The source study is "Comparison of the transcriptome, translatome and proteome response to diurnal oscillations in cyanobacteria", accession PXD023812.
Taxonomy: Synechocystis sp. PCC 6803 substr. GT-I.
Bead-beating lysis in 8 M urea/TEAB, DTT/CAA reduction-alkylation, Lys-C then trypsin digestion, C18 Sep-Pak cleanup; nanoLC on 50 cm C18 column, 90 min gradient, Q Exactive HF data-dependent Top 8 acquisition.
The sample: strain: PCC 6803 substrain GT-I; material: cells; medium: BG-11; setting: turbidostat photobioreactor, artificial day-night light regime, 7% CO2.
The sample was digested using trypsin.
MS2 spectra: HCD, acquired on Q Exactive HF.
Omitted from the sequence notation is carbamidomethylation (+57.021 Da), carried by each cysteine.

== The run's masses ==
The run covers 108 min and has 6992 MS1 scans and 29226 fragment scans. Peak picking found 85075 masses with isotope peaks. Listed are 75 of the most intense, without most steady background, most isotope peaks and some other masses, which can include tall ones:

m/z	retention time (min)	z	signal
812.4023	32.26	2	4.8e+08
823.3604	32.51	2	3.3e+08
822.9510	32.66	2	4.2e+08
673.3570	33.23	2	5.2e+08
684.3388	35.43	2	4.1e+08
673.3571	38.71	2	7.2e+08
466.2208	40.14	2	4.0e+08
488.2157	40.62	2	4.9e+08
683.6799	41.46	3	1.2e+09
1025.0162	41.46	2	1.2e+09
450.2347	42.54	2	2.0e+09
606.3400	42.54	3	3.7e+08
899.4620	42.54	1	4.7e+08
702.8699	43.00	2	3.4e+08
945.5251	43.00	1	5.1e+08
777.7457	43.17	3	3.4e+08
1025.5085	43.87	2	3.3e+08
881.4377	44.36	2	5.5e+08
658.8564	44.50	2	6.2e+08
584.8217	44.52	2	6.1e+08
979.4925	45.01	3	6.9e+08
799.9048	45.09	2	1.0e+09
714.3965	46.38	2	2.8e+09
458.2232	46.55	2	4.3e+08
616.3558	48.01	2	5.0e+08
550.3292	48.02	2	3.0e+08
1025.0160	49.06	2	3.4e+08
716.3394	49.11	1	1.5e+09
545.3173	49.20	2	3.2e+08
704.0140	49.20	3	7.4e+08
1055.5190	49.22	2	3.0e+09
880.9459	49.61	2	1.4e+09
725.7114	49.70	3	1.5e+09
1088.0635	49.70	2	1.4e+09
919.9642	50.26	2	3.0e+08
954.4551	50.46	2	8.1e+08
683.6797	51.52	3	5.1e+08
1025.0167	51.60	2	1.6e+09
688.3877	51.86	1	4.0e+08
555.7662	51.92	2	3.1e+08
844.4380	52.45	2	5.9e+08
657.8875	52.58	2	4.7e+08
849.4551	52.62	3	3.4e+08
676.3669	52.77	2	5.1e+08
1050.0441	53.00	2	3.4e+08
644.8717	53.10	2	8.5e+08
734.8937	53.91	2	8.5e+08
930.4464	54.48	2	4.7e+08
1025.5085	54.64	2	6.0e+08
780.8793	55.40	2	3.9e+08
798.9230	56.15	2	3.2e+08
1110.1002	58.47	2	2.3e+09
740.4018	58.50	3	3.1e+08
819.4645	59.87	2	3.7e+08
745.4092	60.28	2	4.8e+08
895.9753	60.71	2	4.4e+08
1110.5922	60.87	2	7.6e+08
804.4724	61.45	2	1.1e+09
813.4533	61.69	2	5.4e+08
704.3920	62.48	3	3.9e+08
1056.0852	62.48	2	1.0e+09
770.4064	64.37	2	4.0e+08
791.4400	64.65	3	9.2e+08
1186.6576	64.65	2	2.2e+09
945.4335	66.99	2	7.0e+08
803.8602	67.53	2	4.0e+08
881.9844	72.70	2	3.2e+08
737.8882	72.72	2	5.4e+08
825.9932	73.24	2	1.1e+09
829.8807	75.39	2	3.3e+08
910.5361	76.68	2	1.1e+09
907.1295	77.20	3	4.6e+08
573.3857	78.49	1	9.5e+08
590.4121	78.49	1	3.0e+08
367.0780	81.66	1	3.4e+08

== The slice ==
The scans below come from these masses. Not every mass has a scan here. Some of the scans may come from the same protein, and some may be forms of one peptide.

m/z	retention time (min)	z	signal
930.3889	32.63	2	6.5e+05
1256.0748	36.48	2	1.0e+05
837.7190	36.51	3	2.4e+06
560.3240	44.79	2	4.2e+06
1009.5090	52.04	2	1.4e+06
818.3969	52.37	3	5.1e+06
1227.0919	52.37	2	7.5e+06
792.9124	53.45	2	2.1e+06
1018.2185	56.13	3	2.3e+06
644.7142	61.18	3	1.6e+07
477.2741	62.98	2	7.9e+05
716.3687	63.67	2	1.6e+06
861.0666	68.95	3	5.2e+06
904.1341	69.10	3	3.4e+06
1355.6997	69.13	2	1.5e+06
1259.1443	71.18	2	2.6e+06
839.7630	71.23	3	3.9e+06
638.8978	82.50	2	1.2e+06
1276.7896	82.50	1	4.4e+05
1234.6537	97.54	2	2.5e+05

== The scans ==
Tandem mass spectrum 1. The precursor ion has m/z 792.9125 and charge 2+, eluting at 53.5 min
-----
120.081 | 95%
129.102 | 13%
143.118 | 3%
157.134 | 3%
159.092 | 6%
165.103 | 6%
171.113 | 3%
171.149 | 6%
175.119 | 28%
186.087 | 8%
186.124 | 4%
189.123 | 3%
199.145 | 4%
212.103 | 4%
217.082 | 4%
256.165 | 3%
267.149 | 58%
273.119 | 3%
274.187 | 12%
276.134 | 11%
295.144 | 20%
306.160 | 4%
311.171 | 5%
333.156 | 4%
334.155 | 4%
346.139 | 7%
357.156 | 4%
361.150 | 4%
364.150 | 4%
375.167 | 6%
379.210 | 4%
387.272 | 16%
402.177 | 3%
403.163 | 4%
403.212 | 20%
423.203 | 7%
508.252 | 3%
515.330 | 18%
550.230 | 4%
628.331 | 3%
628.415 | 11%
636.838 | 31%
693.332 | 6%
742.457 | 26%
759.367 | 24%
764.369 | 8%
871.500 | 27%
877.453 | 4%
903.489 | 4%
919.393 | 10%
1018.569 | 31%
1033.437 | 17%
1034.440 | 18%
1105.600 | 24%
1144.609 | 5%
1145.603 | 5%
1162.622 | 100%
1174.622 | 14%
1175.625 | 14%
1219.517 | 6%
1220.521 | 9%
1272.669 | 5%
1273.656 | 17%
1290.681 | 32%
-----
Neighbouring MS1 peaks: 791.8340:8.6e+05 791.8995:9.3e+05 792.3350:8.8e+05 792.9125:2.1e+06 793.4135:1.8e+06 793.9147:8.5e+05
Fragment assignments: F immonium (120.081) | y1 (175.119) | QG internal (186.087) | a2 (267.149) | QGS internal (273.119) | y2 (274.187) | FQ internal (276.134) | b2 (295.144) | FQG internal (333.156) | SFE-H2O internal (346.139) | SFE internal (364.150) | y3 (387.272) | b3 (423.203) | y4 (515.330) | b5-NH3 (550.230) | y5 (628.415) | y11-H2O++ (636.838) | y6 (742.457) | y7 (871.500) | y8 (1018.569) | y9 (1105.600) | y10-H2O (1144.609) | y10-NH3 (1145.603) | y10 (1162.622) | y11-H2O (1272.669) | y11-NH3 (1273.656) | y11 (1290.681)
Top hit: FFQGSFENLQLVR
Conf.: 0.99
From: Indole-3-glycerol phosphate synthase (trpC, Q55508)

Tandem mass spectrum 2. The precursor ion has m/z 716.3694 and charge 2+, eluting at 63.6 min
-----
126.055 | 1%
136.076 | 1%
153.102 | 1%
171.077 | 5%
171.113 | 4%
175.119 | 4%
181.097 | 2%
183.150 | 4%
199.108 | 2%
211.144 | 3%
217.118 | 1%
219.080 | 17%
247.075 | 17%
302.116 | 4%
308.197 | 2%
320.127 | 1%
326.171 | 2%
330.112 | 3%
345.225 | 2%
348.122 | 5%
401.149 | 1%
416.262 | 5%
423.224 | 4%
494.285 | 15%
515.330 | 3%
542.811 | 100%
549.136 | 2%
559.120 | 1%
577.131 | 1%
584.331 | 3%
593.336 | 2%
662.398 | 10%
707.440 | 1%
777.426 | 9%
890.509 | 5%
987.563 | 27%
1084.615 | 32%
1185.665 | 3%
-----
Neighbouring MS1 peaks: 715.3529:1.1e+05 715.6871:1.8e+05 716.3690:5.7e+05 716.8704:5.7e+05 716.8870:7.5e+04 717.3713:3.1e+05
Fragment assignments: TP-CO internal (171.113) | y1 (175.119) | TP-H2O internal (181.097) | PL-CO internal (183.150) | TP internal (199.108) | PL internal (211.144) | a2 (219.080) | b2 (247.075) | PPL internal (308.197) | a3 (320.127) | PLD internal (326.171) | b3-H2O (330.112) | b3 (348.122) | y4 (416.262) | PPLD internal (423.224) | y9++ (494.285) | y5 (515.330) | y10++ (542.811) | y11-H2O++ (584.331) | y11++ (593.336) | y6 (662.398) | y7 (777.426) | y8 (890.509) | y9 (987.563) | y10 (1084.615) | y11 (1185.665)
Top hit: DMTPPLDFVGALR
Conf.: 0.99
From: Indole-3-glycerol phosphate synthase (trpC, Q55508)

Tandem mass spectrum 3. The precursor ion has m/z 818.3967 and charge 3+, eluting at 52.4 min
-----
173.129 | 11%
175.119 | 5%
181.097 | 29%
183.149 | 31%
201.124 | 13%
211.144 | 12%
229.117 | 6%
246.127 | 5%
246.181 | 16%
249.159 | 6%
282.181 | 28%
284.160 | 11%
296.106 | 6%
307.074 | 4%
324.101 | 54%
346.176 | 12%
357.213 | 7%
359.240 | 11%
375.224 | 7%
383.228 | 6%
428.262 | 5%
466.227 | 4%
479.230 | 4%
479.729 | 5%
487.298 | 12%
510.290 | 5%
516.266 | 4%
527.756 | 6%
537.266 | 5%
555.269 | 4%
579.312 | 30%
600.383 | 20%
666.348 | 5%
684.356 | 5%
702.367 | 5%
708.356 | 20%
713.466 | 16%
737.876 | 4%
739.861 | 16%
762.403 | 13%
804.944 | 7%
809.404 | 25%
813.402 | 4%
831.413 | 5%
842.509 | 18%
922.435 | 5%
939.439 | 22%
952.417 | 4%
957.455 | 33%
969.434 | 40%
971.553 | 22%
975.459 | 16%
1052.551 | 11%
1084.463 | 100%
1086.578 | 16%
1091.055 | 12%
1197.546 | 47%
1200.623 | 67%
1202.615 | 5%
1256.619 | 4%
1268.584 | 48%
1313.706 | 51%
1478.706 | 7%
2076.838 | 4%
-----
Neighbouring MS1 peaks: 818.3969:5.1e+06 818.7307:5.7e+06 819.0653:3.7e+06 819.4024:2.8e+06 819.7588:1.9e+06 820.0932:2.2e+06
Fragment assignments: a2 (173.129) | PI-CO internal (183.149) | b2 (201.124) | PI internal (211.144) | VE internal (229.117) | y2 (246.181) | PIA internal (282.181) | b3-H2O (284.160) | y3-H2O (357.213) | y3 (375.224) | b4-H2O (383.228) | PIAID internal (510.290) | b5 (516.266) | y5 (579.312) | b7-H2O (684.356) | b7 (702.367) | y6 (708.356) | y13++ (739.861) | y7 (809.404) | b8-H2O (813.402) | b8 (831.413) | y8-NH3 (952.417) | b10-H2O (957.455) | y8 (969.434) | b10 (975.459) | y9 (1084.463) | y10 (1197.546) | y11 (1268.584) | y13 (1478.706)
Top hit: LSTVDSVEGSPIAIDCTEGFEVK
Conf.: 0.99
From: Uncharacterized protein sll1735 (sll1735, P73392)

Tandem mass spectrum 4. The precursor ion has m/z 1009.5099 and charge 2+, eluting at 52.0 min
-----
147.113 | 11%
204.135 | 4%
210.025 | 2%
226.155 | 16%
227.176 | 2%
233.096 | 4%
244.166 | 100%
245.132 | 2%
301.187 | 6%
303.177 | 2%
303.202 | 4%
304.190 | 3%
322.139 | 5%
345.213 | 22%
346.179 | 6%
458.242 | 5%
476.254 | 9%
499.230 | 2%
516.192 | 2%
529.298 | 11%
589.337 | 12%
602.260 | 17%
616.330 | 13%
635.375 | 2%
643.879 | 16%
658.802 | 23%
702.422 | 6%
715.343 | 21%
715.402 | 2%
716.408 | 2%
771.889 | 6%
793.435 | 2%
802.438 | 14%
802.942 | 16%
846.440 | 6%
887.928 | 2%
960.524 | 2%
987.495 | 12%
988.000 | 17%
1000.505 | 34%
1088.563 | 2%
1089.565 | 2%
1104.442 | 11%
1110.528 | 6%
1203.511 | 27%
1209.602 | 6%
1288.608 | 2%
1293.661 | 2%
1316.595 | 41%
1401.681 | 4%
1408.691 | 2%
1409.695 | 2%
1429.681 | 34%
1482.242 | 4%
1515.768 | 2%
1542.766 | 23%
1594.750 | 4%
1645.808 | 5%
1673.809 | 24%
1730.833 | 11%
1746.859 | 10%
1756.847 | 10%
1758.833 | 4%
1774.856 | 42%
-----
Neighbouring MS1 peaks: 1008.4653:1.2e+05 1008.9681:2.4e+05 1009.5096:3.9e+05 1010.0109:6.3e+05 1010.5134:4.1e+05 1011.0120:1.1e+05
Fragment assignments: y1 (147.113) | y2-H2O (226.155) | II internal (227.176) | MT internal (233.096) | y2 (244.166) | LM internal (245.132) | y3 (345.213) | LMT internal (346.179) | y4-H2O (458.242) | y4 (476.254) | b5 (516.192) | y5 (589.337) | b11++ (602.260) | y11++ (643.879) | b12++ (658.802) | y6 (702.422) | b13++ (715.343) | b14++ (771.889) | y14-H2O++ (793.435) | y14++ (802.438) | y14++ M+1 (802.942) | b16++ (887.928) | prec-H2O++ (1000.505) | b10 (1104.442) | b11 (1203.511) | a12 (1288.608) | b12 (1316.595) | a13 (1401.681) | b13 (1429.681) | b14 (1542.766) | a15 (1645.808) | b15 (1673.809) | a16 (1746.859) | b16-H2O (1756.847) | b16 (1774.856)
Top hit: (-17.03)-QSTDTTDRSEVIILMTPK
Conf.: 0.99
From: General secretion pathway protein D (gspD, P74189)
Another precursor seems to contribute: TGYTGEDGFEIMVSPEVGK (2+, m/z 1008.47): y2 (204.135) | y3 (303.202) | b3 (322.139) | y5 (529.298) | y6 (616.330) | y7 (715.402) | y8 (846.440) | y10 (1088.563)

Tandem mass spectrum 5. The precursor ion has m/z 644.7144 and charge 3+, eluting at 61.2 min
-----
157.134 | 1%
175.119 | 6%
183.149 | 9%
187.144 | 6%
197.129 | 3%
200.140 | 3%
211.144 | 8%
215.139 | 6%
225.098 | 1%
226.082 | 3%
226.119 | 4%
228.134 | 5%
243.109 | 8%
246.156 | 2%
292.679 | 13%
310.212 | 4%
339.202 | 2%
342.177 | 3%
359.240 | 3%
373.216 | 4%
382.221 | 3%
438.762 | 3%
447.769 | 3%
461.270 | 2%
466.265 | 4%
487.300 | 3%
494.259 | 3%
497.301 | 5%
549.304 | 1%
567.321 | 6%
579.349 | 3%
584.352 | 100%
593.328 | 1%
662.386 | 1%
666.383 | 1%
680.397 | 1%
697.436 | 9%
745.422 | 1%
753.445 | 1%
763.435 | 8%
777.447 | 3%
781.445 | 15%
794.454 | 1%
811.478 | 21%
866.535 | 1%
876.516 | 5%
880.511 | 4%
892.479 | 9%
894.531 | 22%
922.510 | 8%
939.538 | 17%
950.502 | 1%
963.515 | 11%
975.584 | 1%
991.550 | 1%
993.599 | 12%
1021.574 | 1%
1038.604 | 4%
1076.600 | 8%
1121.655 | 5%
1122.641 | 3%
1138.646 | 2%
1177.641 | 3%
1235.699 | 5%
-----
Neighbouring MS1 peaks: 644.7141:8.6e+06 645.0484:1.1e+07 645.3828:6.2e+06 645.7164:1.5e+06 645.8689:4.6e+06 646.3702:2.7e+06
Fragment assignments: y1 (175.119) | a2 (183.149) | TI-CO internal (187.144) | TI-H2O internal (197.129) | VQ-CO internal (200.140) | b2 (211.144) | TI internal (215.139) | PQ internal (226.119) | VQ internal (228.134) | QN internal (243.109) | y2 (246.156) | y5++ (292.679) | IPQ internal (339.202) | VQN internal (342.177) | y3 (359.240) | b5 (466.265) | y4 (487.300) | y5-NH3 (567.321) | b6 (579.349) | y5 (584.352) | b7-H2O (662.386) | b7 (680.397) | y6 (697.436) | a8 (753.445) | b8-H2O (763.435) | b8 (781.445) | y7-NH3 (794.454) | y7 (811.478) | a9 (866.535) | b9-H2O (876.516) | b9 (894.531) | y8-NH3 (922.510) | y8 (939.538) | b10-H2O (975.584) | b10 (993.599) | y9-NH3 (1021.574) | y9 (1038.604) | b11 (1121.655) | b12 (1235.699)
Top hit: LPPGTITTLVQNIPQLAR
Conf.: 0.98
From: Uncharacterized protein sll1735 (sll1735, P73392)

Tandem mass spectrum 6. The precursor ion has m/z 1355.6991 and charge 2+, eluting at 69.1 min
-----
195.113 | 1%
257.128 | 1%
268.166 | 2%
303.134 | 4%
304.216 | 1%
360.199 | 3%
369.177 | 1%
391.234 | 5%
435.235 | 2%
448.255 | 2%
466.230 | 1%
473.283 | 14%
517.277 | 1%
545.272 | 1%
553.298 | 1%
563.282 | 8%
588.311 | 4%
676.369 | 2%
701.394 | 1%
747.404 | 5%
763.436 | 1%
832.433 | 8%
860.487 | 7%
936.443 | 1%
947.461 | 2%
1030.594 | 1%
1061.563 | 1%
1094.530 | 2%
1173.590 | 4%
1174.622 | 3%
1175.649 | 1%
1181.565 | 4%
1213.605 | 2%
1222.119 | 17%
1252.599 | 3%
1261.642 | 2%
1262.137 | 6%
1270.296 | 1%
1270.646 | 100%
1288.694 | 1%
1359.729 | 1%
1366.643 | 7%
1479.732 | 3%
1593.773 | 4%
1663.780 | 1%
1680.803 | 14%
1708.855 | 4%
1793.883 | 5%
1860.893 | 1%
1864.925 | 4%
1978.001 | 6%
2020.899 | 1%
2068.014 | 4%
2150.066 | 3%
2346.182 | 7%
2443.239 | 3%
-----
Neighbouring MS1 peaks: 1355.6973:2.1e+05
Fragment assignments: PP internal (195.113) | b3 (268.166) | y3 (360.199) | PVGD internal (369.177) | VPPP internal (391.234) | PPPVG internal (448.255) | PPVGD internal (466.230) | y4 (473.283) | PVGDLA internal (553.298) | PPPVGD internal (563.282) | y5 (588.311) | y6 (701.394) | y7 (832.433) | y8 (947.461) | b11 (1030.594) | y9 (1094.530) | y22++ (1173.590) | y10 (1181.565) | y23-NH3++ (1213.605) | y23++ (1222.119) | y11 (1252.599) | y24-H2O++ (1261.642) | y24-NH3++ (1262.137) | y24++ (1270.646) | y12 (1366.643) | y13 (1479.732) | y14 (1593.773) | y15-NH3 (1663.780) | y15 (1680.803) | y16 (1793.883) | y17 (1864.925) | y18 (1978.001) | y20 (2150.066) | y22 (2346.182) | y23 (2443.239)
Top hit: AVPPPVGDLAISNINASFDMIDLGQR
Conf.: 0.99
From: General secretion pathway protein D (gspD, P74189)

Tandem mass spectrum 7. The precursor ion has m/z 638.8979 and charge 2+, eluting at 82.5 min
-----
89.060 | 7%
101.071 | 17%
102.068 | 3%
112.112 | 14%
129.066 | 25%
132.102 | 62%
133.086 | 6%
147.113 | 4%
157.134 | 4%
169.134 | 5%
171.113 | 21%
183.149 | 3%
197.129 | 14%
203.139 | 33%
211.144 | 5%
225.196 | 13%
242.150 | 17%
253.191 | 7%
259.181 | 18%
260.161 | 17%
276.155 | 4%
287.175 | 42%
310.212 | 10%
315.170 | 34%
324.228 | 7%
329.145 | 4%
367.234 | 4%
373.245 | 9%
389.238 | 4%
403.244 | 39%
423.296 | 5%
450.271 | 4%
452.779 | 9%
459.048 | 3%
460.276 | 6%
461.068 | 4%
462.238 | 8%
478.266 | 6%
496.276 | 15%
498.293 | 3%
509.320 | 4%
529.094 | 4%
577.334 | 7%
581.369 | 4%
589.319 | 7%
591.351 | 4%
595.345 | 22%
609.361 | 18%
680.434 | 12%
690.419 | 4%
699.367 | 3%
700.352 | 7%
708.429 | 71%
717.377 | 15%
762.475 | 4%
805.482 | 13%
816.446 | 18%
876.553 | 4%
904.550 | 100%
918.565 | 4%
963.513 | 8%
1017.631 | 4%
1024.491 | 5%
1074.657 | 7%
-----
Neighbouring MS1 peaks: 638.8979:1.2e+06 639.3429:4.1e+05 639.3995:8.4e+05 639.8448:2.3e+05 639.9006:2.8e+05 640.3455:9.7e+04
Fragment assignments: GA-CO internal (101.071) | GA internal (129.066) | y1 (132.102) | a2 (169.134) | LG internal (171.113) | PI-CO internal (183.149) | b2 (197.129) | y2 (203.139) | PI internal (211.144) | y3-H2O (242.150) | y3 (260.161) | b3 (310.212) | PIL internal (324.228) | PVIG internal (367.234) | y4 (373.245) | b4 (423.296) | PILGD internal (496.276) | b6-H2O (577.334) | b6 (595.345) | PILGDL internal (609.361) | a7 (680.434) | b7-H2O (690.419) | b7 (708.429) | b8 (805.482) | a9 (876.553) | b9 (904.550) | b10 (1017.631) | b11 (1074.657)
Top hit: VPILGDLPVIGAL
Conf.: 0.99
From: General secretion pathway protein D (gspD, P74189)

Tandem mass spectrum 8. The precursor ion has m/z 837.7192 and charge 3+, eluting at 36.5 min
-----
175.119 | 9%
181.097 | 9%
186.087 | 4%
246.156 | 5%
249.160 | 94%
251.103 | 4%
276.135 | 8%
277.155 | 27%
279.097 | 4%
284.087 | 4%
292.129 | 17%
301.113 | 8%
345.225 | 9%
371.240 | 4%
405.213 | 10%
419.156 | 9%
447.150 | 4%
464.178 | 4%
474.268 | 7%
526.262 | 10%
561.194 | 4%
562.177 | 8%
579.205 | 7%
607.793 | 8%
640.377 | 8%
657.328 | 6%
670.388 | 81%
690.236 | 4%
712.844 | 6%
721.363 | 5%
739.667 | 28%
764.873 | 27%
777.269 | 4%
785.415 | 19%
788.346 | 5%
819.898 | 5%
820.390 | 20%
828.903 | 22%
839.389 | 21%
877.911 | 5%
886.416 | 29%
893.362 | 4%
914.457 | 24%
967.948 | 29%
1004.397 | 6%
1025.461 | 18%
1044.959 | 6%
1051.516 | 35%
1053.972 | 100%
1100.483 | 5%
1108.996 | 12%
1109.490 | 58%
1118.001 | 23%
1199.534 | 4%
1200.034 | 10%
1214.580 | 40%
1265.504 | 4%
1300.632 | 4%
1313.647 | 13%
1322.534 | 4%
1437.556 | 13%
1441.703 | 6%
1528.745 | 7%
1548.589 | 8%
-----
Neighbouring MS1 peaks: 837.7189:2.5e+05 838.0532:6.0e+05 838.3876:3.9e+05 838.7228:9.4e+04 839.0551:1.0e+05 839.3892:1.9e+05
Fragment assignments: y1 (175.119) | QG internal (186.087) | y2 (246.156) | a2 (249.160) | DY-CO internal (251.103) | b2 (277.155) | DY internal (279.097) | YQ internal (292.129) | QGD internal (301.113) | y3 (345.225) | b3 (405.213) | YQGD internal (464.178) | y4 (474.268) | y9++ (526.262) | y10++ (607.793) | y11++ (657.328) | y6 (670.388) | y12-NH3++ (712.844) | y12++ (721.363) | y13++ (764.873) | y7 (785.415) | y14-H2O++ (819.898) | y14-NH3++ (820.390) | y14++ (828.903) | y15-NH3++ (877.911) | y15++ (886.416) | y8 (914.457) | y16++ (967.948) | y17++ (1025.461) | y18-H2O++ (1044.959) | y9 (1051.516) | y18++ (1053.972) | y19-H2O++ (1108.996) | y19-NH3++ (1109.490) | y19++ (1118.001) | y20++ (1199.534) | y20++ M+1 (1200.034) | y10 (1214.580) | y11 (1313.647) | y12 (1441.703) | y13 (1528.745)
Top hit: LYQGDYDQSQVYHEDPVEVAR
Conf.: 0.99
From: 1-(5-phosphoribosyl)-5-[(5-phosphoribosylamino)methylideneamino] imidazole-4-carboxamide isomerase (hisA, P74561)

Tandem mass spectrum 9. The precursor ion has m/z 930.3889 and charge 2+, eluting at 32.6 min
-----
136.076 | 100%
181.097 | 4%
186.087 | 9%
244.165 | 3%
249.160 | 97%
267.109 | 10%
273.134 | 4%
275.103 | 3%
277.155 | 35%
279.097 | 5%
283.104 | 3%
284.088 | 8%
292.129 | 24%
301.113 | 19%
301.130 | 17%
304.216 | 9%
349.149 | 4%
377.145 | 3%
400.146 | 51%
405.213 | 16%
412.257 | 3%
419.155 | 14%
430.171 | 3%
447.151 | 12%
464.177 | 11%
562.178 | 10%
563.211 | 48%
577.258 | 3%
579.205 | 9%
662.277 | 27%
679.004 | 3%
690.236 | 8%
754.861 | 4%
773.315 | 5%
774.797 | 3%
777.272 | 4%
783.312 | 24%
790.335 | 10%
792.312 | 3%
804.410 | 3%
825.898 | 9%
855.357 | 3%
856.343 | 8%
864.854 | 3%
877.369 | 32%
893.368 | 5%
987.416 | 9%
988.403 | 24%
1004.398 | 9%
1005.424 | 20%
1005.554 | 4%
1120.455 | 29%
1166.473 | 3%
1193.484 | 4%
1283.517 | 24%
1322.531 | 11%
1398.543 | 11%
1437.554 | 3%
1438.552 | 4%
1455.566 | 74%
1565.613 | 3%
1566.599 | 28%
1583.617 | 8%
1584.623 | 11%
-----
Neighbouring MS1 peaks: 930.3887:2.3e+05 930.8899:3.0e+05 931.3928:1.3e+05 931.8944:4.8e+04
Against scan 8, this peptide measures about 651.37 Da lighter. The peaks in common include scan 8's b2 and b3. Moved by the same mass: that scan's y9 to 400.146 (y3 here), y10 to 563.211 (y4 here), y11 to 662.277 (y5 here), y12 to 790.335 (y6 here), y13 to 877.369 (y7 here).
Fragment assignments: Y immonium (136.076) | QG internal (186.087) | a2 (249.160) | HE internal (267.109) | YH-CO internal (273.134) | b2 (277.155) | DY internal (279.097) | YQ internal (292.129) | QGD internal (301.113) | YH internal (301.130) | YQG internal (349.149) | y3 (400.146) | b3 (405.213) | YHE internal (430.171) | YQGD internal (464.177) | y4 (563.211) | b5 (577.258) | y5 (662.277) | y6-NH3 (773.315) | y13-H2O++ (783.312) | y6 (790.335) | y13++ (792.312) | b7 (855.357) | y7 (877.369) | y8-H2O (987.416) | y8-NH3 (988.403) | y8 (1005.424) | y9 (1120.455) | y10 (1283.517) | y11 (1398.543) | y12-H2O (1437.554) | y12-H2O M+1 (1438.552) | y12 (1455.566) | y13-H2O (1565.613) | y13-NH3 (1566.599) | y13 (1583.617) | y13 M+1 (1584.623)
Top hit: LYQGDYDQSQVYHED
Conf.: 0.99
From: 1-(5-phosphoribosyl)-5-[(5-phosphoribosylamino)methylideneamino] imidazole-4-carboxamide isomerase (hisA, P74561)

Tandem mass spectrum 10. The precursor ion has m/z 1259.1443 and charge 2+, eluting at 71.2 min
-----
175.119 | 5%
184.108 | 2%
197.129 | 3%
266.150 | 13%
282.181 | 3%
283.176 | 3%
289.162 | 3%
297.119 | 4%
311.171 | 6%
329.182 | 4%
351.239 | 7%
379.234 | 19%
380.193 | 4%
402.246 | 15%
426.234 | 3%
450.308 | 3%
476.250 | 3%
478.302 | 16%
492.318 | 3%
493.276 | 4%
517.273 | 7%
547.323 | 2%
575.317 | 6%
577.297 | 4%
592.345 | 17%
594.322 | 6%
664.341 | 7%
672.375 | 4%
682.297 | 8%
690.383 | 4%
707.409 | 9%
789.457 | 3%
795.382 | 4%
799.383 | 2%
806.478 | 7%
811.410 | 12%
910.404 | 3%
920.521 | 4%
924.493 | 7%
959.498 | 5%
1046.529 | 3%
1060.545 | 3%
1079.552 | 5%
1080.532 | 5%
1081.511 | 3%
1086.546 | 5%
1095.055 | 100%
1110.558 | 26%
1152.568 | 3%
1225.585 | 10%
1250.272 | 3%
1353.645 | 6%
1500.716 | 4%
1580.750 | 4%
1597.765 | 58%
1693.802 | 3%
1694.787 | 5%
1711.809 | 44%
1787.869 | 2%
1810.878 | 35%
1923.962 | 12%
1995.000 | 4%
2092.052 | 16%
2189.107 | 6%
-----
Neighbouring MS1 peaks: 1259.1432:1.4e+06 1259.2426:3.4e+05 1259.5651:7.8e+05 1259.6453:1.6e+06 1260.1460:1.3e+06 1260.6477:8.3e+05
Fragment assignments: y1 (175.119) | b2-H2O (197.129) | PPA internal (266.150) | PAI internal (282.181) | y2 (289.162) | b3-H2O (311.171) | b3 (329.182) | PPAI internal (379.234) | NPPA internal (380.193) | y3 (402.246) | b4 (426.234) | PPAIV internal (478.302) | y4 (517.273) | b6-NH3 (577.297) | PPAIVN internal (592.345) | b6 (594.322) | y5 (664.341) | b7-NH3 (690.383) | b7 (707.409) | b8-NH3 (789.457) | y13++ (799.383) | b8 (806.478) | y6 (811.410) | b9 (920.521) | y7 (924.493) | y18++ (1046.529) | y19-NH3++ (1086.546) | y19++ (1095.055) | y9 (1110.558) | y10 (1225.585) | y11 (1353.645) | y12 (1500.716) | y13-NH3 (1580.750) | y13 (1597.765) | y14-H2O (1693.802) | y14-NH3 (1694.787) | y14 (1711.809) | y15 (1810.878) | y16 (1923.962) | y17 (1995.000) | y18 (2092.052) | y19 (2189.107)
Top hit: ITNPPAIVNPFQDGEIFFDLNR
Conf.: 0.99
From: General secretion pathway protein D (gspD, P74189)

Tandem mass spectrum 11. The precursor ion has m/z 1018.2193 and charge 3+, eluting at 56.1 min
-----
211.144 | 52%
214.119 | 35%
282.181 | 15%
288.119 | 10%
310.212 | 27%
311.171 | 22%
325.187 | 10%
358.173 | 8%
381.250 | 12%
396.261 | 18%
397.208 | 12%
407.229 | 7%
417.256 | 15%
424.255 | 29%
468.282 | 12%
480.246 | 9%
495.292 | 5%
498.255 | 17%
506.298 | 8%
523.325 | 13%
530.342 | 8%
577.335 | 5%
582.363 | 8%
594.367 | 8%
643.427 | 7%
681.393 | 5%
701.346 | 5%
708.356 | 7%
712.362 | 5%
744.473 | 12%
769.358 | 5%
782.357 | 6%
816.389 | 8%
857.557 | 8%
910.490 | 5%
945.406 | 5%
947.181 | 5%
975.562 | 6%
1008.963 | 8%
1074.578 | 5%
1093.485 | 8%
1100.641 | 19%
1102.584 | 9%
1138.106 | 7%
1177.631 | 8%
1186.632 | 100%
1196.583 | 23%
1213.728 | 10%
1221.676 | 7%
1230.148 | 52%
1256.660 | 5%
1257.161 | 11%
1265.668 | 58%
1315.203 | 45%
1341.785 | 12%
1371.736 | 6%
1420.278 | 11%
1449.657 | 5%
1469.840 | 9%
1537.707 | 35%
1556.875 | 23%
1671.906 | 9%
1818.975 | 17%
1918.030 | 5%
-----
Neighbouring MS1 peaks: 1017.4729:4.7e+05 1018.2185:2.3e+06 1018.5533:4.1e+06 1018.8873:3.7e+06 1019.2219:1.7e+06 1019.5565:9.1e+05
Fragment assignments: PI internal (211.144) | b2 (214.119) | PIV internal (310.212) | b3 (311.171) | NPI internal (325.187) | AGTQ internal (358.173) | PIVA internal (381.250) | a4 (396.261) | b4-NH3 (407.229) | y3 (417.256) | b4 (424.255) | PIVAS internal (468.282) | b5-NH3 (506.298) | b5 (523.325) | y4 (530.342) | b6-NH3 (577.335) | b6 (594.367) | y5 (643.427) | b7 (681.393) | y6 (744.473) | y7 (857.557) | y28+++ (947.181) | y9 (1100.641) | y21++ (1102.584) | y22++ (1138.106) | y23-H2O++ (1177.631) | y23++ (1186.632) | y10 (1213.728) | y24++ (1230.148) | y25-H2O++ (1256.660) | y25-NH3++ (1257.161) | y25++ (1265.668) | y26++ (1315.203) | y12 (1341.785) | y27++ (1371.736) | y28++ (1420.278) | y14 (1469.840) | y15 (1556.875) | y16 (1671.906) | y17 (1818.975) | y18 (1918.030)
Top hit: VNPIVASPAGTQVFDSGAGAINEITLINKR
Conf.: 0.98
From: General secretion pathway protein D (gspD, P74189)

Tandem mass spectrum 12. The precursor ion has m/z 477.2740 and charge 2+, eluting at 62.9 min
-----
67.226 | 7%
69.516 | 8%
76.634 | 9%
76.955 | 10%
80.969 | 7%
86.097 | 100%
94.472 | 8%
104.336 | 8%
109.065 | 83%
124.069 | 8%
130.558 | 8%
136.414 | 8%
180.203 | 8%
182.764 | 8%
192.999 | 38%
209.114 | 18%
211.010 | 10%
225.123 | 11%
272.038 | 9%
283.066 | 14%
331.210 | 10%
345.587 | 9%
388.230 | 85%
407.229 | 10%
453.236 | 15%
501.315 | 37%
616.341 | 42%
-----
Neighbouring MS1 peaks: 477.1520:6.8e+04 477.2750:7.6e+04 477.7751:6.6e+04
Fragment assignments: L/I immonium (86.097) | b2 (225.123) | y3 (331.210) | y4 (388.230) | b4 (453.236) | y5 (501.315) | y6 (616.341)
Top hit: (-17.03)-QLLDLGVGR
Conf.: 0.99
From: 1-(5-phosphoribosyl)-5-[(5-phosphoribosylamino)methylideneamino] imidazole-4-carboxamide isomerase (hisA, P74561)

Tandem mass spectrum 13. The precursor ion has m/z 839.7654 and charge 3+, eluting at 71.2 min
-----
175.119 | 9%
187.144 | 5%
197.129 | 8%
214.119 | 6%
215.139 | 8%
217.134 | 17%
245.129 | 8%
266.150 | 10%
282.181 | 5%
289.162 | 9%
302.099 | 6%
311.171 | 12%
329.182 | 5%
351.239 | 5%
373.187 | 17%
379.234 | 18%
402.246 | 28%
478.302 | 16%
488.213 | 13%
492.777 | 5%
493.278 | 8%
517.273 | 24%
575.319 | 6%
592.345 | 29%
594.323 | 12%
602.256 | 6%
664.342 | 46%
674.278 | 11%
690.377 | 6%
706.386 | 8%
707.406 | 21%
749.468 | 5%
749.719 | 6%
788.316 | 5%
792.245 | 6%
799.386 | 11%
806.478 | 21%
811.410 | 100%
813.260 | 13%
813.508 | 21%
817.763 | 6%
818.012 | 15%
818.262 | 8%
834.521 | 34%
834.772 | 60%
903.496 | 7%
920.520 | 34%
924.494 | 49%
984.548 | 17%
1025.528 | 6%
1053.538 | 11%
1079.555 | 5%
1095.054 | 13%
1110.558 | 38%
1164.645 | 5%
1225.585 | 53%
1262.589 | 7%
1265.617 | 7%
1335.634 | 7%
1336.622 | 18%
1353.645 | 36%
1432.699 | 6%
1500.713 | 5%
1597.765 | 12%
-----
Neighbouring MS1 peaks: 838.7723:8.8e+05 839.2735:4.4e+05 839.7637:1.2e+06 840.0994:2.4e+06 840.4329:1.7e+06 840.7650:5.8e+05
The same neutral mass as scan 10, in a different charge state and at about the same time. Recurring here: scan 10's y7, y9, y10, y11, y12, y13, y13++ and y19++.
Fragment assignments: y1 (175.119) | a2 (187.144) | b2-H2O (197.129) | VN internal (214.119) | b2 (215.139) | PF-CO internal (217.134) | PF internal (245.129) | PPA internal (266.150) | PAI internal (282.181) | y2 (289.162) | DGE internal (302.099) | b3-H2O (311.171) | b3 (329.182) | PFQ internal (373.187) | PPAI internal (379.234) | y3 (402.246) | PPAIV internal (478.302) | PFQD internal (488.213) | y4 (517.273) | PPAIVN internal (592.345) | b6 (594.323) | y5 (664.342) | PFQDGE internal (674.278) | b7-NH3 (690.377) | b7 (707.406) | y13++ (799.386) | b8 (806.478) | y6 (811.410) | b9-NH3 (903.496) | b9 (920.520) | y7 (924.494) | y8 (1053.538) | y19++ (1095.054) | y9 (1110.558) | b11 (1164.645) | y10 (1225.585) | y11-H2O (1335.634) | y11-NH3 (1336.622) | y11 (1353.645) | y12 (1500.713) | y13 (1597.765)
Top hit: ITNPPAIVNPFQDGEIFFDLNR
Conf.: 0.99
From: General secretion pathway protein D (gspD, P74189)

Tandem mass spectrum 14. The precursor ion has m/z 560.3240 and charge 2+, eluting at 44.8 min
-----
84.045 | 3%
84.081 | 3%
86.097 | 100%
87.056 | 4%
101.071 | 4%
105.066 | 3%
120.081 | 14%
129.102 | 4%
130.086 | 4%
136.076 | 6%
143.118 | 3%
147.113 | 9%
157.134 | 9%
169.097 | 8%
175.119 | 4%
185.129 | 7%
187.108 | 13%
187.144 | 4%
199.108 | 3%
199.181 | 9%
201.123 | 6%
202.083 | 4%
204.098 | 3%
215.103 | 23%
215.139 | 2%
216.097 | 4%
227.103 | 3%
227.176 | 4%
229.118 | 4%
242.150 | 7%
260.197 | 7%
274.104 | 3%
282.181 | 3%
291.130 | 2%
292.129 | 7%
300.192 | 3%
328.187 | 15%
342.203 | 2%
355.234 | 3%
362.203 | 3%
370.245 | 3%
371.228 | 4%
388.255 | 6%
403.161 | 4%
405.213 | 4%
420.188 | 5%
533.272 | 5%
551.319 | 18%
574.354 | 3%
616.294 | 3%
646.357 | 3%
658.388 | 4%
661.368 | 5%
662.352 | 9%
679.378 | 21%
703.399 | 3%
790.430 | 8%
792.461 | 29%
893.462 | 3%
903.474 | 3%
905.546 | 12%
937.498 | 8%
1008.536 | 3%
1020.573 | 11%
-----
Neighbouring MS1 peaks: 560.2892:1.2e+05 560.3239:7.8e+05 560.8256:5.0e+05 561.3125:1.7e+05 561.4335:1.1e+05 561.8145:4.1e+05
Fragment assignments: Q-NH3 immonium (84.045) | K-NH3 immonium (84.081) | L/I immonium (86.097) | Q immonium (101.071) | y1-H2O (129.102) | y1-NH3 (130.086) | Y immonium (136.076) | y1 (147.113) | a2 (187.108) | IL-CO internal (199.181) | DI-CO internal (201.123) | b2 (215.103) | IL internal (227.176) | DI internal (229.118) | LQ internal (242.150) | y2 (260.197) | QY internal (292.129) | a3 (300.192) | b3 (328.187) | DIL internal (342.203) | ILQ internal (355.234) | y3-H2O (370.245) | y3-NH3 (371.228) | y3 (388.255) | LQY internal (405.213) | QYQ internal (420.188) | LQYQ internal (533.272) | y4 (551.319) | y5-NH3 (662.352) | y5 (679.378) | y6 (792.461) | y7 (905.546) | y8 (1020.573)
Top hit: VDILQYQIK
Conf.: 0.99
From: Indole-3-glycerol phosphate synthase (trpC, Q55508)

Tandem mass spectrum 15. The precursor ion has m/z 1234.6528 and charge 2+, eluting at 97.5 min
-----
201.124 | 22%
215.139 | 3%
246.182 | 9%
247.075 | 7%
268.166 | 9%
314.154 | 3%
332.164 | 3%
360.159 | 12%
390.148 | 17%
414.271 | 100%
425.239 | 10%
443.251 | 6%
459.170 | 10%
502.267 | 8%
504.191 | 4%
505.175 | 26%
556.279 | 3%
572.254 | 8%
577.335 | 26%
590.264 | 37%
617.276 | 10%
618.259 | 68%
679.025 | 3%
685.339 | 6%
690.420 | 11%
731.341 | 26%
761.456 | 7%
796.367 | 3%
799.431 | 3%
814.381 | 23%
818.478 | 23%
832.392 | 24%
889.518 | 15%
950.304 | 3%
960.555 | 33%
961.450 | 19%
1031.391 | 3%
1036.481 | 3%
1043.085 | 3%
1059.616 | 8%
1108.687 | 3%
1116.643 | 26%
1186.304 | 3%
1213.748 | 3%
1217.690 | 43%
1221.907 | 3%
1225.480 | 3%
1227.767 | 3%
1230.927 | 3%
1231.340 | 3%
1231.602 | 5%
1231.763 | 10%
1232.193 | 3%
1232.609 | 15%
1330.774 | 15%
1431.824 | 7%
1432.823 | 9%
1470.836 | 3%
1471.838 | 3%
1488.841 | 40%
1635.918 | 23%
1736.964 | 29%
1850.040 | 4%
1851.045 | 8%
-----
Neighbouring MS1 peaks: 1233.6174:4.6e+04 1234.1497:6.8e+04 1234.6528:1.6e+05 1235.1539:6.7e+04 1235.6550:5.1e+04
Fragment assignments: nothing assigned
Top hit: not identified

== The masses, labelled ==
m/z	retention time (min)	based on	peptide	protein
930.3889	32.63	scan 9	LYQGDYDQSQVYHED	hisA
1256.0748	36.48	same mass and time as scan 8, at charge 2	LYQGDYDQSQVYHEDPVEVAR	hisA
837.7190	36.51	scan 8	LYQGDYDQSQVYHEDPVEVAR	hisA
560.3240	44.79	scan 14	VDILQYQIK	trpC
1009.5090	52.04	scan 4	(-17.03)-QSTDTTDRSEVIILMTPK	gspD
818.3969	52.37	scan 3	LSTVDSVEGSPIAIDCTEGFEVK	sll1735
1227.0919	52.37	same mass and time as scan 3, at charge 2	LSTVDSVEGSPIAIDCTEGFEVK	sll1735
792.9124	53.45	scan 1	FFQGSFENLQLVR	trpC
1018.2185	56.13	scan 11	VNPIVASPAGTQVFDSGAGAINEITLINKR	gspD
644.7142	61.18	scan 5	LPPGTITTLVQNIPQLAR	sll1735
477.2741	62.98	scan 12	(-17.03)-QLLDLGVGR	hisA
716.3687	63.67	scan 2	DMTPPLDFVGALR	trpC
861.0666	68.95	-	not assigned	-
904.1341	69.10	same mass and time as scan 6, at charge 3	AVPPPVGDLAISNINASFDMIDLGQR	gspD
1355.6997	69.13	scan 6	AVPPPVGDLAISNINASFDMIDLGQR	gspD
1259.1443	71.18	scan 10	ITNPPAIVNPFQDGEIFFDLNR	gspD
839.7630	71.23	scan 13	ITNPPAIVNPFQDGEIFFDLNR	gspD
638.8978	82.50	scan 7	VPILGDLPVIGAL	gspD
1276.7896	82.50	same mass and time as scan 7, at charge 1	VPILGDLPVIGAL	gspD
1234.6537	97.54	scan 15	not assigned	-

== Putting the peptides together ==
- Scans 1, 2 and 14: 3 peptides of Indole-3-glycerol phosphate synthase (trpC, Q55508). These scans cover residues 14-22, 61-73 and 124-136 of its 295 residues.
- Scans 3 and 5: 2 peptides of Uncharacterized protein sll1735 (sll1735, P73392). These scans cover residues 49-66 and 85-107 of its 133 residues.
- Scans 4, 6, 7, 10, 11 and 13: 5 peptides of General secretion pathway protein D (gspD, P74189). These scans cover residues 186-211, 485-506, 657-686, 718-730 and 733-750 of its 785 residues.
- Scans 8, 9 and 12: 3 peptides of 1-(5-phosphoribosyl)-5-[(5-phosphoribosylamino)methylideneamino] imidazole-4-carboxamide isomerase (hisA, P74561). These scans cover residues 17-37 and 91-99 of its 256 residues.